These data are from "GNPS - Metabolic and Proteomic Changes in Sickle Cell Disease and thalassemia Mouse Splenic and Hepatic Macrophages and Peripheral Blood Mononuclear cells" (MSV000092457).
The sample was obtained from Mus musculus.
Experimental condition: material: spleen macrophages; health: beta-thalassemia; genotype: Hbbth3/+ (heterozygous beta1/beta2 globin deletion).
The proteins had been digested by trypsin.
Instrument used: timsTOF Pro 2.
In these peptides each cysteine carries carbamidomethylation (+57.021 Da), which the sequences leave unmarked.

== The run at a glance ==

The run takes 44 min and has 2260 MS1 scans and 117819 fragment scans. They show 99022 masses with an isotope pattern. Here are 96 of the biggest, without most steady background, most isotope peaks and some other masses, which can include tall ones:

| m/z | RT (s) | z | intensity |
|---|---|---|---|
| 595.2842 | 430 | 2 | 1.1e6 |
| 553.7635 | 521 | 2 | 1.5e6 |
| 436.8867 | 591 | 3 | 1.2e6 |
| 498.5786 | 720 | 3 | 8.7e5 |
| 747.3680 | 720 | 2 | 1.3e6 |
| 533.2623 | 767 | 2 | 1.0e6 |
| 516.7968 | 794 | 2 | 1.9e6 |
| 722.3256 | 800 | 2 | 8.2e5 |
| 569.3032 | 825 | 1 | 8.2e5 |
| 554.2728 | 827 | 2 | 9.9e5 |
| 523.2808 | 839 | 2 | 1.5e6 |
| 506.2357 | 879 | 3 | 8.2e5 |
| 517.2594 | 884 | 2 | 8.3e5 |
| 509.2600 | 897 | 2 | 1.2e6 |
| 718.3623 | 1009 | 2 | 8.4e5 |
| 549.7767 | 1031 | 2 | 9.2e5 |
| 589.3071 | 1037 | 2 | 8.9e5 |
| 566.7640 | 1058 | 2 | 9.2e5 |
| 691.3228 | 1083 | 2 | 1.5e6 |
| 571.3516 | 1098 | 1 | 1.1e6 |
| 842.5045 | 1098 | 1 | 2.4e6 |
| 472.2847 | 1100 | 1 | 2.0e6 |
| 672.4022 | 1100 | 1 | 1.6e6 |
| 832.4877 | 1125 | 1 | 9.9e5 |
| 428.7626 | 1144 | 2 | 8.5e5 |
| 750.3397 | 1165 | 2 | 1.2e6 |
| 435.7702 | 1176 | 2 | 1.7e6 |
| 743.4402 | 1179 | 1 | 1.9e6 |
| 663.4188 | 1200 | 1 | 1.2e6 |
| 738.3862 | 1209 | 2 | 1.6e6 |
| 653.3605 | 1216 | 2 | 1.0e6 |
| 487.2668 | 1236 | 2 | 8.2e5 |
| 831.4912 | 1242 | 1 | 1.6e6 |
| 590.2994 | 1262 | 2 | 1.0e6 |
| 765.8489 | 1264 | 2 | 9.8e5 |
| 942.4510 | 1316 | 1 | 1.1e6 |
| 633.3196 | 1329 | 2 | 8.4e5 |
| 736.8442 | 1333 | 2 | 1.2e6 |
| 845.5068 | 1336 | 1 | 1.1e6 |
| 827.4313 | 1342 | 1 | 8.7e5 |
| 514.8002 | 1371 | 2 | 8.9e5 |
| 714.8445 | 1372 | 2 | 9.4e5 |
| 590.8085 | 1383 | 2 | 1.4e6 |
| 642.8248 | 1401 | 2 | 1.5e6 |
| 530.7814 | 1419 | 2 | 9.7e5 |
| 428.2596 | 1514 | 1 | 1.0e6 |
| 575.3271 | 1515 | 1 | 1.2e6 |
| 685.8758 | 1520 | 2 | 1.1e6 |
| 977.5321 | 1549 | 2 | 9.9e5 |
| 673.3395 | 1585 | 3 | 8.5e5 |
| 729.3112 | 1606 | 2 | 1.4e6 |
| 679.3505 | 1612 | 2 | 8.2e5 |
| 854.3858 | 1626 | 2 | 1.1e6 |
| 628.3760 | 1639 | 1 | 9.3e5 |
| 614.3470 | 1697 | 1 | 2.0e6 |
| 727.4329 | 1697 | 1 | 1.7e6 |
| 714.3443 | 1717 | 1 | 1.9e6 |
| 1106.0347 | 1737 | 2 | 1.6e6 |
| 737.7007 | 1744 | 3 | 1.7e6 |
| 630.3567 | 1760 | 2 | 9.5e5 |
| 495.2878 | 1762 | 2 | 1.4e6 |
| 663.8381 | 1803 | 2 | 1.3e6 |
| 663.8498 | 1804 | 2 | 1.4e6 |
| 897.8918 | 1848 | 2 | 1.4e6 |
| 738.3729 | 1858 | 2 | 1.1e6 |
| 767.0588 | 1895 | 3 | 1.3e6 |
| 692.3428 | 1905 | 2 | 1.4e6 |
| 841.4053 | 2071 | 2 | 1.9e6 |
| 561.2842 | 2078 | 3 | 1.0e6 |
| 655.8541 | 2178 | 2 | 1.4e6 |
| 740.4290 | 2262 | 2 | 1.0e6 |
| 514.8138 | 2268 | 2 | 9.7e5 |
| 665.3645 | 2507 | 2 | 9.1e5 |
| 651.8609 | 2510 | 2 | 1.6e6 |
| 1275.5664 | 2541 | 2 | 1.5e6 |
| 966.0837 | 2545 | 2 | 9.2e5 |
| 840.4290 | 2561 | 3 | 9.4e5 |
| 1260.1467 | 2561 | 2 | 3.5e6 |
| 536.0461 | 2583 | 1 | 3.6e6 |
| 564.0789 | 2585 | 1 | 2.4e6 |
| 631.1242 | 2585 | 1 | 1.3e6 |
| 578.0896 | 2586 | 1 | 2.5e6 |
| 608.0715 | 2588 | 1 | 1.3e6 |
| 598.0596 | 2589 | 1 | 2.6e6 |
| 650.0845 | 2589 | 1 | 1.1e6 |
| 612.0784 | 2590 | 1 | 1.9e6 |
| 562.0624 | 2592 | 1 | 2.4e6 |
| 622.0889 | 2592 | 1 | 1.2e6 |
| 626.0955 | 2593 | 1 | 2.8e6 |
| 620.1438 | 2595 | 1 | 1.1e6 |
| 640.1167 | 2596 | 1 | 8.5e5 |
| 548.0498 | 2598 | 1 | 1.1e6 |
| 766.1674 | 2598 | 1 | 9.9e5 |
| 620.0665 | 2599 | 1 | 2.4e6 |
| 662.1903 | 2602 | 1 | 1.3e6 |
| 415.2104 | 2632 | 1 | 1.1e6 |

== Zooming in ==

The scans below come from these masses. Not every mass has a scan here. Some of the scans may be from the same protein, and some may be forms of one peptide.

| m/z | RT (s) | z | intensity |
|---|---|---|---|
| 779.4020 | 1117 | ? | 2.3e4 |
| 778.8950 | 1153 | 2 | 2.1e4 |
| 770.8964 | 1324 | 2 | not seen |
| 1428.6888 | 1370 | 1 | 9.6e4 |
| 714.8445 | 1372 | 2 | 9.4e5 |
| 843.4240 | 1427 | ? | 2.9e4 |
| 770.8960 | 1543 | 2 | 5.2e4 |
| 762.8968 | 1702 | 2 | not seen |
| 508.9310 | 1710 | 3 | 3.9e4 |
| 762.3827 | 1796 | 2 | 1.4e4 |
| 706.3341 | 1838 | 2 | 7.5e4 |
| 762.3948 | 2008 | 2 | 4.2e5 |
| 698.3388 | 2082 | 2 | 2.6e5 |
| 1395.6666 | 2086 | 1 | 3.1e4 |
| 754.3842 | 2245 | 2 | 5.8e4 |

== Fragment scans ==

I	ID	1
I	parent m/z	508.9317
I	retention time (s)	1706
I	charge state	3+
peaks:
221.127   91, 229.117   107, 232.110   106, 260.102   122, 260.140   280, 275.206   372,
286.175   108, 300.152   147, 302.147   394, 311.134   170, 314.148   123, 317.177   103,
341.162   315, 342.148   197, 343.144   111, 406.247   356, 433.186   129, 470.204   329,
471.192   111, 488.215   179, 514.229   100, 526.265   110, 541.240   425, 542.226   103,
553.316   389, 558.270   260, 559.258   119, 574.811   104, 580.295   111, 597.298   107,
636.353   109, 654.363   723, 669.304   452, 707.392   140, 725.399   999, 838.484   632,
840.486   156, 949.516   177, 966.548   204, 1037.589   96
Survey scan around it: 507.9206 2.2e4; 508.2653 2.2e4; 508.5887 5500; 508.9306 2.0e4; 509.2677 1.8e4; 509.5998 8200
Peptide call: QMVEAQLATFMKK (confidence 0.99)
Source protein: Protein S100-A9 (S100a9, P31725)
Identified fragments: 275.206 is y2, 406.247 is y3, 553.316 is y4, 654.363 is y5, 725.399 is y6, 838.484 is y7, 966.548 is y8, 1037.589 is y9, 260.102 is b2, 488.215 is b4, 559.258 is b5, 636.353 is y5-H2O, 707.392 is y6-H2O, 949.516 is y8-NH3, 574.811 is y10-H2O²⁺, 341.162 is b3-H2O, 342.148 is b3-NH3, 470.204 is b4-H2O, 471.192 is b4-NH3, 541.240 is b5-H2O, 542.226 is b5-NH3, 669.304 is b6-H2O, 232.110 is a2, 229.117 is VE internal, 260.140 is MK internal, 286.175 is LAT internal, 300.152 is VEA internal

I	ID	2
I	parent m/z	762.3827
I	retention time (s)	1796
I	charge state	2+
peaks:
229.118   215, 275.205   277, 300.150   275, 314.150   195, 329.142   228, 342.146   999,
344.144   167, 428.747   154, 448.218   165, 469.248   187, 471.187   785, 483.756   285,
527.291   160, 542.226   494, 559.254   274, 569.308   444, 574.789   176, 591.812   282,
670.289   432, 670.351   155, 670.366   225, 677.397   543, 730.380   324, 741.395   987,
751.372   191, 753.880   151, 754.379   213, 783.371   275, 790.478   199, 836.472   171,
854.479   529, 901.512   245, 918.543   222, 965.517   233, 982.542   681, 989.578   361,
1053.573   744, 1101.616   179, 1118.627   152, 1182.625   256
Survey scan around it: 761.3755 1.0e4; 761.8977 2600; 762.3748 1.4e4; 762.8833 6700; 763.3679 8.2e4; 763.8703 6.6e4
Peptide call: (-17.03)-QMVEAQLATFM(+15.99)KK (confidence 0.99)
Source protein: Protein S100-A9 (S100a9, P31725)
Identified fragments: 275.205 is y2, 569.308 is y4, 670.366 is y5, 741.395 is y6, 854.479 is y7, 982.542 is y8, 1053.573 is y9, 527.291 is y9²⁺, 1182.625 is y10, 591.812 is y10²⁺, 342.146 is b3, 471.187 is b4, 542.226 is b5, 670.289 is b6, 783.371 is b7, 677.397 is y6-CH4SO, 790.478 is y7-CH4SO, 836.472 is y7-H2O, 918.543 is y8-CH4SO, 965.517 is y8-NH3, 989.578 is y9-CH4SO, 314.150 is a3, 730.380 is prec-CH4SO²⁺, 753.880 is prec-NH3²⁺, 229.118 is VE internal, 754.379 is prec-NH3²⁺ iso1

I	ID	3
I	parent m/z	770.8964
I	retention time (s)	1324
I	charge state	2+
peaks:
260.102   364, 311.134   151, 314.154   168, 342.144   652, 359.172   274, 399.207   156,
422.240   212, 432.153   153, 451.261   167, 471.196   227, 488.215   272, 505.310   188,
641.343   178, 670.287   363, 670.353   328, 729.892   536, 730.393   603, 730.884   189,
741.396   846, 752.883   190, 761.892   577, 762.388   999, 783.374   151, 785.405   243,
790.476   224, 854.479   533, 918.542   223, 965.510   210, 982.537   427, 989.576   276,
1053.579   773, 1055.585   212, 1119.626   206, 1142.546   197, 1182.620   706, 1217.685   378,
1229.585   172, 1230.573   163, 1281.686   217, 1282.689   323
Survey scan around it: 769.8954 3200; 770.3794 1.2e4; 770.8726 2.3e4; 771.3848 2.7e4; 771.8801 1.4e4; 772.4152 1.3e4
Relative to scan 1, the neutral mass is about 16.00 Da heavier. Recurring here: scan 1's b2 and b4. Moved by the same mass: that scan's y3 to 422.240, y5 to 670.353, y6 to 741.396, y7 to 854.479, y8 to 982.537.
Peptide call: QMVEAQLATFM(+15.99)KK (confidence 0.99)
Source protein: Protein S100-A9 (S100a9, P31725)
Identified fragments: 422.240 is y3, 670.353 is y5, 741.396 is y6, 854.479 is y7, 982.537 is y8, 1053.579 is y9, 1182.620 is y10, 1281.686 is y11, 641.343 is y11²⁺, 260.102 is b2, 359.172 is b3, 488.215 is b4, 505.310 is y4-CH4SO, 790.476 is y7-CH4SO, 918.542 is y8-CH4SO, 965.510 is y8-NH3, 989.576 is y9-CH4SO, 1217.685 is y11-CH4SO, 342.144 is b3-NH3, 471.196 is b4-NH3, 670.287 is b6-NH3, 783.374 is b7-NH3, 761.892 is prec-H2O²⁺, 762.388 is prec-NH3²⁺, 1282.689 is y11 iso1
Further peaks fit a co-eluting peptide: LAQSNGWGVMVSHR/2 at m/z 771.38, with 399.207 is y3, 785.405 is y7, 1142.546 is y10, 1229.585 is y11

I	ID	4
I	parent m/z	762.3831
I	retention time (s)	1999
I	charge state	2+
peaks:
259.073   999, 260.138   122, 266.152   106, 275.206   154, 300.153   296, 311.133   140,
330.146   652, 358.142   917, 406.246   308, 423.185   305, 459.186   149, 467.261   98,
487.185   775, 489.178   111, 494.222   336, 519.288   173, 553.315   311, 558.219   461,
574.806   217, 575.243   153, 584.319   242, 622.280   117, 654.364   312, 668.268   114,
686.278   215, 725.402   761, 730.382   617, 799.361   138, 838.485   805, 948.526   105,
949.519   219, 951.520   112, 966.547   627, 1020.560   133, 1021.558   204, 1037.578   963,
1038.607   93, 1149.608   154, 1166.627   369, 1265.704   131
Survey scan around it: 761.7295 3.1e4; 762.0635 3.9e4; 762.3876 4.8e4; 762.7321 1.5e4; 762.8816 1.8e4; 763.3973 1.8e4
Compared with scan 1, this peptide measures about 1.02 Da lighter. Shared peaks include scan 1's y2, y3, y4, y5, y6, y7, y8 and y9. Moved by the same mass: that scan's b2 to 259.073, b4 to 487.185.
Peptide call: (-17.03)-QM(+15.99)VEAQLATFMKK (confidence 0.99)
Source protein: Protein S100-A9 (S100a9, P31725)
Identified fragments: 275.206 is y2, 406.246 is y3, 553.315 is y4, 654.364 is y5, 725.402 is y6, 838.485 is y7, 966.547 is y8, 1037.578 is y9, 519.288 is y9²⁺, 1166.627 is y10, 1265.704 is y11, 259.073 is b2, 358.142 is b3, 487.185 is b4, 558.219 is b5, 686.278 is b6, 799.361 is b7, 948.526 is y8-H2O, 949.519 is y8-NH3, 1020.560 is y9-NH3, 1149.608 is y10-NH3, 574.806 is y10-H2O²⁺, 423.185 is b4-CH4SO, 494.222 is b5-CH4SO, 622.280 is b6-CH4SO, 668.268 is b6-H2O, 330.146 is a3, 459.186 is a4, 730.382 is prec-CH4SO²⁺, 300.153 is VEA internal

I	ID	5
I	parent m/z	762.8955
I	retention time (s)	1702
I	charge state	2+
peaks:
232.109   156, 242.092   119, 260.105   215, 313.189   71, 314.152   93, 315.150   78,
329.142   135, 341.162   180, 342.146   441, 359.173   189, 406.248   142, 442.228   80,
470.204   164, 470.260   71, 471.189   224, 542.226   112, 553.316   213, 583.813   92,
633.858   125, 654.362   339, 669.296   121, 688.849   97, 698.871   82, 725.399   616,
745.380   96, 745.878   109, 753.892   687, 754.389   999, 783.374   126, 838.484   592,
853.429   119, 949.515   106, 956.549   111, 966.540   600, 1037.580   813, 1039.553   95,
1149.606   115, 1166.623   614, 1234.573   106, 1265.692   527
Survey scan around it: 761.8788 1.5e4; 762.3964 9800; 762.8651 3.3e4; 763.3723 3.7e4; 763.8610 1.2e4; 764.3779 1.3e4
Same neutral mass as scan 1, in a different charge state and at about the same time. Recurring here: scan 1's b2, y3, y4, y5, y6, y7, y8 and y9.
Peptide call: QMVEAQLATFMKK (confidence 0.99)
Source protein: Protein S100-A9 (S100a9, P31725)
Identified fragments: 406.248 is y3, 553.316 is y4, 654.362 is y5, 725.399 is y6, 838.484 is y7, 966.540 is y8, 1037.580 is y9, 1166.623 is y10, 583.813 is y10²⁺, 1265.692 is y11, 698.871 is y12²⁺, 260.105 is b2, 359.173 is b3, 949.515 is y8-NH3, 1149.606 is y10-NH3, 242.092 is b2-H2O, 341.162 is b3-H2O, 342.146 is b3-NH3, 470.204 is b4-H2O, 471.189 is b4-NH3, 542.226 is b5-NH3, 669.296 is b6-H2O, 783.374 is b7-NH3, 853.429 is b8-H2O, 232.109 is a2, 753.892 is prec-H2O²⁺, 754.389 is prec-NH3²⁺, 313.189 is AQL internal, 329.142 is EAQ internal, 442.228 is EAQL internal

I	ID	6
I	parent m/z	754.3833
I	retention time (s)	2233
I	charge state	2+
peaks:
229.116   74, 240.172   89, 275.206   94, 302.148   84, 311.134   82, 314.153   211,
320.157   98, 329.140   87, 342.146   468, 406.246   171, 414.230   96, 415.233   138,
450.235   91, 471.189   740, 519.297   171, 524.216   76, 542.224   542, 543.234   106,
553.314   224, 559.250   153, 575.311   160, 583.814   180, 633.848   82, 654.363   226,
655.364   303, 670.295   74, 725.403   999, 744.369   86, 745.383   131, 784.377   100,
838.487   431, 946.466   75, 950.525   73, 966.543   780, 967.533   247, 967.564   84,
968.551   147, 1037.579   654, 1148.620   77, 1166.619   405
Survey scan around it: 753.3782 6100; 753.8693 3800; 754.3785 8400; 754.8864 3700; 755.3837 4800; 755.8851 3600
Relative to scan 2, this peptide measures about 16.00 Da lighter. Shared peaks include scan 2's b3, b4, b5, b6 and y2. Shifted by that mass: scan 2's y4 to 553.314, y5 to 654.363, y6 to 725.403, y7 to 838.487, y8 to 966.543.
Peptide call: (-17.03)-QMVEAQLATFMKK (confidence 0.99)
Source protein: Protein S100-A9 (S100a9, P31725)
Identified fragments: 275.206 is y2, 406.246 is y3, 553.314 is y4, 654.363 is y5, 725.403 is y6, 838.487 is y7, 966.543 is y8, 1037.579 is y9, 519.297 is y9²⁺, 1166.619 is y10, 583.814 is y10²⁺, 342.146 is b3, 471.189 is b4, 542.224 is b5, 670.295 is b6, 1148.620 is y10-H2O, 575.311 is y10-NH3²⁺, 524.216 is b5-H2O, 314.153 is a3, 745.383 is prec-H2O²⁺, 229.116 is VE internal, 414.230 is QLAT internal

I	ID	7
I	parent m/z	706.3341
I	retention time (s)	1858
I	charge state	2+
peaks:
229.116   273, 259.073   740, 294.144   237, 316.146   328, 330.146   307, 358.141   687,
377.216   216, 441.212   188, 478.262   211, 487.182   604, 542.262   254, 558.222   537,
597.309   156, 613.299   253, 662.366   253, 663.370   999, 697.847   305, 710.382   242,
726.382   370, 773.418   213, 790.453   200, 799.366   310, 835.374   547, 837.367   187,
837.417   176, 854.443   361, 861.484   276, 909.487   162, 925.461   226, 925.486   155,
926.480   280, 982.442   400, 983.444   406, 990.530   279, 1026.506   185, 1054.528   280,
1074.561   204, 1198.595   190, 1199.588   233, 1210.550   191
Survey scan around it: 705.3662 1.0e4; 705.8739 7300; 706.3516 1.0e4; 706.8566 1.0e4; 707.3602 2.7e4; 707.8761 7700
Against scan 4, the neutral mass is about 112.10 Da lighter. Shared peaks include that scan's b2, b3, b4, b5 and b7. Moved by the same mass: that scan's y3 to 294.144 (y2 here), y4 to 441.212 (y3 here), y5 to 542.262 (y4 here), y6 to 613.299 (y5 here), y7 to 726.382 (y6 here).
Peptide call: (-17.03)-QM(+15.99)VEAQLATFM(+15.99)K (confidence 0.99)
Source protein: Protein S100-A9 (S100a9, P31725)
Identified fragments: 294.144 is y2, 441.212 is y3, 542.262 is y4, 613.299 is y5, 726.382 is y6, 854.443 is y7, 925.486 is y8, 1054.528 is y9, 259.073 is b2, 358.141 is b3, 487.182 is b4, 558.222 is b5, 799.366 is b7, 377.216 is y3-CH4SO, 478.262 is y4-CH4SO, 837.417 is y7-NH3, 861.484 is y8-CH4SO, 330.146 is a3, 229.116 is VE internal
Further peaks fit a co-eluting peptide: SLDLFGCEVTNR/2 at m/z 705.83, with 316.146 is b3, 835.374 is y7, 982.442 is y8, 1210.550 is y10

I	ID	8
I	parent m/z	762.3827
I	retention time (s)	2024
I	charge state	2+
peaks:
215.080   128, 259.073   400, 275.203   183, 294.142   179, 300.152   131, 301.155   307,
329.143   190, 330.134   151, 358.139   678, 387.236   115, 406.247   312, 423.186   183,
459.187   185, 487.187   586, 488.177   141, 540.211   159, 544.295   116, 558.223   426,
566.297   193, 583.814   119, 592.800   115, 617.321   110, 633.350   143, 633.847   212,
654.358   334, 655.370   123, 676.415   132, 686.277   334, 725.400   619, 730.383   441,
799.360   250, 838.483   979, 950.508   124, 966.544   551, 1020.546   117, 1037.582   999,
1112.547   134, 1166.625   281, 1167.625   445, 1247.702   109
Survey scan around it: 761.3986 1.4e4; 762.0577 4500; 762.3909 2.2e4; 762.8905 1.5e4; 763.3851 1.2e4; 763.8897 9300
Same precursor as scan 4 and at about the same time. Shared peaks include that scan's y2, y3, y5, y6, y7, y8, y9 and y10.
Peptide call: (-17.03)-QM(+15.99)VEAQLATFMKK (confidence 0.99)
Source protein: Protein S100-A9 (S100a9, P31725)
Identified fragments: 275.203 is y2, 406.247 is y3, 654.358 is y5, 725.400 is y6, 838.483 is y7, 966.544 is y8, 1037.582 is y9, 1166.625 is y10, 583.814 is y10²⁺, 633.350 is y11²⁺, 259.073 is b2, 358.139 is b3, 487.187 is b4, 558.223 is b5, 686.277 is b6, 799.360 is b7, 1020.546 is y9-NH3, 1247.702 is y11-H2O, 294.142 is b3-CH4SO, 423.186 is b4-CH4SO, 540.211 is b5-H2O, 459.187 is a4, 730.383 is prec-CH4SO²⁺, 329.143 is EAQ internal, 633.847 is y11²⁺ iso1

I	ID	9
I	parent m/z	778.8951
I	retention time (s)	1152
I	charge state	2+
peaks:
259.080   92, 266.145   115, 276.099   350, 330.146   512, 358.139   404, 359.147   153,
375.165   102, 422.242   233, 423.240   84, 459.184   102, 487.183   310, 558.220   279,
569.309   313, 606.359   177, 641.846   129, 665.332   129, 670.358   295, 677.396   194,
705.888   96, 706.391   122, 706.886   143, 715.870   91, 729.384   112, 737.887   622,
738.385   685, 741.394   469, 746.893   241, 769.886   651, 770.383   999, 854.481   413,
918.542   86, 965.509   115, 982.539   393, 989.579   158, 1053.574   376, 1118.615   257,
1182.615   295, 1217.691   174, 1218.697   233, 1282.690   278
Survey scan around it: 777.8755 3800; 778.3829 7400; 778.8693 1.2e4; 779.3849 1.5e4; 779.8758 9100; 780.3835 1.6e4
Against scan 3, this peptide measures about 16.00 Da heavier. Recurring here: scan 3's y3, y5, y6, y7, y8, y9 and y10. Moved by the same mass: that scan's b2 to 276.099, b3 to 375.165.
Peptide call: QM(+15.99)VEAQLATFM(+15.99)KK (confidence 0.99)
Source protein: Protein S100-A9 (S100a9, P31725)
Identified fragments: 422.242 is y3, 569.309 is y4, 670.358 is y5, 741.394 is y6, 854.481 is y7, 982.539 is y8, 1053.574 is y9, 1182.615 is y10, 276.099 is b2, 375.165 is b3, 606.359 is y5-CH4SO, 677.396 is y6-CH4SO, 918.542 is y8-CH4SO, 965.509 is y8-NH3, 989.579 is y9-CH4SO, 1118.615 is y10-CH4SO, 1217.691 is y11-CH4SO, 358.139 is b3-NH3, 487.183 is b4-NH3, 558.220 is b5-NH3, 746.893 is prec-CH4SO²⁺, 769.886 is prec-H2O²⁺, 770.383 is prec-NH3²⁺, 1218.697 is y11-CH4SO iso1

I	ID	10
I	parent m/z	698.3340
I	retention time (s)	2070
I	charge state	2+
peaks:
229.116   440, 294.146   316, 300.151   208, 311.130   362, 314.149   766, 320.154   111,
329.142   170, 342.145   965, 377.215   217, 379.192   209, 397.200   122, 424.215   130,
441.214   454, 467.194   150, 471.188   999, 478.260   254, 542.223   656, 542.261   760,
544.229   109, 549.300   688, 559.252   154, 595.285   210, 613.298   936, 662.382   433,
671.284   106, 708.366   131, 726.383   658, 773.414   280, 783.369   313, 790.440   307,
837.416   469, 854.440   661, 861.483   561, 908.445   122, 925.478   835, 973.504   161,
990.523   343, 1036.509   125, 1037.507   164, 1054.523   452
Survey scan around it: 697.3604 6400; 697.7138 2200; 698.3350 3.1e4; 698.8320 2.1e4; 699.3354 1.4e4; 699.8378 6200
Relative to scan 7, the neutral mass is about 16.00 Da lighter. Recurring here: scan 7's y2, y3, y4, y5, y6, y7, y8 and y9. Moved by the same mass: that scan's b3 to 342.145, b4 to 471.188, b5 to 542.223, b7 to 783.369.
Peptide call: (-17.03)-QMVEAQLATFM(+15.99)K (confidence 0.99)
Source protein: Protein S100-A9 (S100a9, P31725)
Identified fragments: 294.146 is y2, 441.214 is y3, 542.261 is y4, 613.298 is y5, 726.383 is y6, 854.440 is y7, 925.478 is y8, 1054.523 is y9, 342.145 is b3, 471.188 is b4, 542.223 is b5, 783.369 is b7, 377.215 is y3-CH4SO, 478.260 is y4-CH4SO, 549.300 is y5-CH4SO, 595.285 is y5-H2O, 662.382 is y6-CH4SO, 708.366 is y6-H2O, 790.440 is y7-CH4SO, 837.416 is y7-NH3, 861.483 is y8-CH4SO, 908.445 is y8-NH3, 990.523 is y9-CH4SO, 1036.509 is y9-H2O, 314.149 is a3, 229.116 is VE internal, 329.142 is EAQ internal, 467.194 is ATFM(+15.99) internal

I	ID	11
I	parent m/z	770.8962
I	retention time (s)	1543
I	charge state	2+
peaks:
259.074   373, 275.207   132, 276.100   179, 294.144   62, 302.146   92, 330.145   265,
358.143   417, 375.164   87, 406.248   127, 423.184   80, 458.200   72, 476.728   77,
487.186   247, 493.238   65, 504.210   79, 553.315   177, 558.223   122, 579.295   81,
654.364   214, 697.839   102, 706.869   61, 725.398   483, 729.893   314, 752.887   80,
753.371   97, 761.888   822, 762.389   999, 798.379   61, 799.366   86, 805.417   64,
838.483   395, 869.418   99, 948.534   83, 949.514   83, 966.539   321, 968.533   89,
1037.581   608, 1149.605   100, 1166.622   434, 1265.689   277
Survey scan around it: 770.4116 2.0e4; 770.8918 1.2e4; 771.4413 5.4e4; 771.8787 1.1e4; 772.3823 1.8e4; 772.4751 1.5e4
Compared with scan 9, the neutral mass is about 16.00 Da lighter. Recurring here: that scan's b2 and b3. Shifted by that mass: that scan's y3 to 406.248, y4 to 553.315, y5 to 654.364, y6 to 725.398, y7 to 838.483.
Peptide call: QM(+15.99)VEAQLATFMKK (confidence 0.99)
Source protein: Protein S100-A9 (S100a9, P31725)
Identified fragments: 275.207 is y2, 406.248 is y3, 553.315 is y4, 654.364 is y5, 725.398 is y6, 838.483 is y7, 966.539 is y8, 1037.581 is y9, 1166.622 is y10, 1265.689 is y11, 706.869 is y12²⁺, 276.100 is b2, 375.164 is b3, 504.210 is b4, 697.839 is b12²⁺, 948.534 is y8-H2O, 949.514 is y8-NH3, 1149.605 is y10-NH3, 259.074 is b2-NH3, 358.143 is b3-NH3, 487.186 is b4-NH3, 558.223 is b5-NH3, 798.379 is b7-H2O, 799.366 is b7-NH3, 869.418 is b8-H2O, 761.888 is prec-H2O²⁺, 762.389 is prec-NH3²⁺

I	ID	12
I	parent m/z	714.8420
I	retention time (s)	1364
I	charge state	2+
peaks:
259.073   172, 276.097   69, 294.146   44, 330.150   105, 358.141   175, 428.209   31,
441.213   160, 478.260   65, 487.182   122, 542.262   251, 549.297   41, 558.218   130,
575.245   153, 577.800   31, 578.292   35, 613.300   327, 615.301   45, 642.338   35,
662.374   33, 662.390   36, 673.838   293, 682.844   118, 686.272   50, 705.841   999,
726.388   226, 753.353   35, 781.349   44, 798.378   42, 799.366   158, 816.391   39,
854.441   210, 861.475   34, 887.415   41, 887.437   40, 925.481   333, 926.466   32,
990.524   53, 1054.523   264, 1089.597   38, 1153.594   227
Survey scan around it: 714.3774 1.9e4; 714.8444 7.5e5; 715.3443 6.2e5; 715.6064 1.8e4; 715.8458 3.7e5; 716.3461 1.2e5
Compared with scan 7, this peptide measures about 17.02 Da heavier. Recurring here: scan 7's y2, y3, y4, y5, y6, y7, y8 and y9. Shifted by that mass: that scan's b2 to 276.097, b5 to 575.245, b7 to 816.391.
Peptide call: QM(+15.99)VEAQLATFM(+15.99)K (confidence 0.99)
Source protein: Protein S100-A9 (S100a9, P31725)
Identified fragments: 294.146 is y2, 441.213 is y3, 542.262 is y4, 613.300 is y5, 726.388 is y6, 854.441 is y7, 925.481 is y8, 1054.523 is y9, 1153.594 is y10, 276.097 is b2, 575.245 is b5, 816.391 is b7, 887.437 is b8, 662.390 is y6-CH4SO, 990.524 is y9-CH4SO, 1089.597 is y10-CH4SO, 259.073 is b2-NH3, 358.141 is b3-NH3, 487.182 is b4-NH3, 558.218 is b5-NH3, 686.272 is b6-NH3, 798.378 is b7-H2O, 799.366 is b7-NH3, 682.844 is prec-CH4SO²⁺, 705.841 is prec-H2O²⁺

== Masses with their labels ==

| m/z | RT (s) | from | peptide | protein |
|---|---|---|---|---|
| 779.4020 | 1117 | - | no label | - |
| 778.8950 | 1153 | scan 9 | QM(+15.99)VEAQLATFM(+15.99)KK | S100a9 |
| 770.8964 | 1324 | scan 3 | QMVEAQLATFM(+15.99)KK | S100a9 |
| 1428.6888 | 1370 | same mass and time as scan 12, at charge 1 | QM(+15.99)VEAQLATFM(+15.99)K | S100a9 |
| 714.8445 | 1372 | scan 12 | QM(+15.99)VEAQLATFM(+15.99)K | S100a9 |
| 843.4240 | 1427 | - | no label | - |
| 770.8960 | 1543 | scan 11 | QM(+15.99)VEAQLATFMKK | S100a9 |
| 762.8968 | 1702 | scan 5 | QMVEAQLATFMKK | S100a9 |
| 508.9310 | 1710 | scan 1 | QMVEAQLATFMKK | S100a9 |
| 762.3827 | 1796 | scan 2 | (-17.03)-QMVEAQLATFM(+15.99)KK | S100a9 |
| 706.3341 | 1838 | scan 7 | (-17.03)-QM(+15.99)VEAQLATFM(+15.99)K | S100a9 |
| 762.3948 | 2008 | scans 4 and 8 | (-17.03)-QM(+15.99)VEAQLATFMKK | S100a9 |
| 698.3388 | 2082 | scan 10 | (-17.03)-QMVEAQLATFM(+15.99)K | S100a9 |
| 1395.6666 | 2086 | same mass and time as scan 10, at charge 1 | (-17.03)-QMVEAQLATFM(+15.99)K | S100a9 |
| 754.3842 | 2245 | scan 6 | (-17.03)-QMVEAQLATFMKK | S100a9 |

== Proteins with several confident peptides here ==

- Scans 1, 2, 3, 4, 5, 6, 7, 8, 9, 10, 11 and 12: 2 peptides of Protein S100-A9 (S100a9, P31725). These scans cover residues 40-52 of its 113 residues.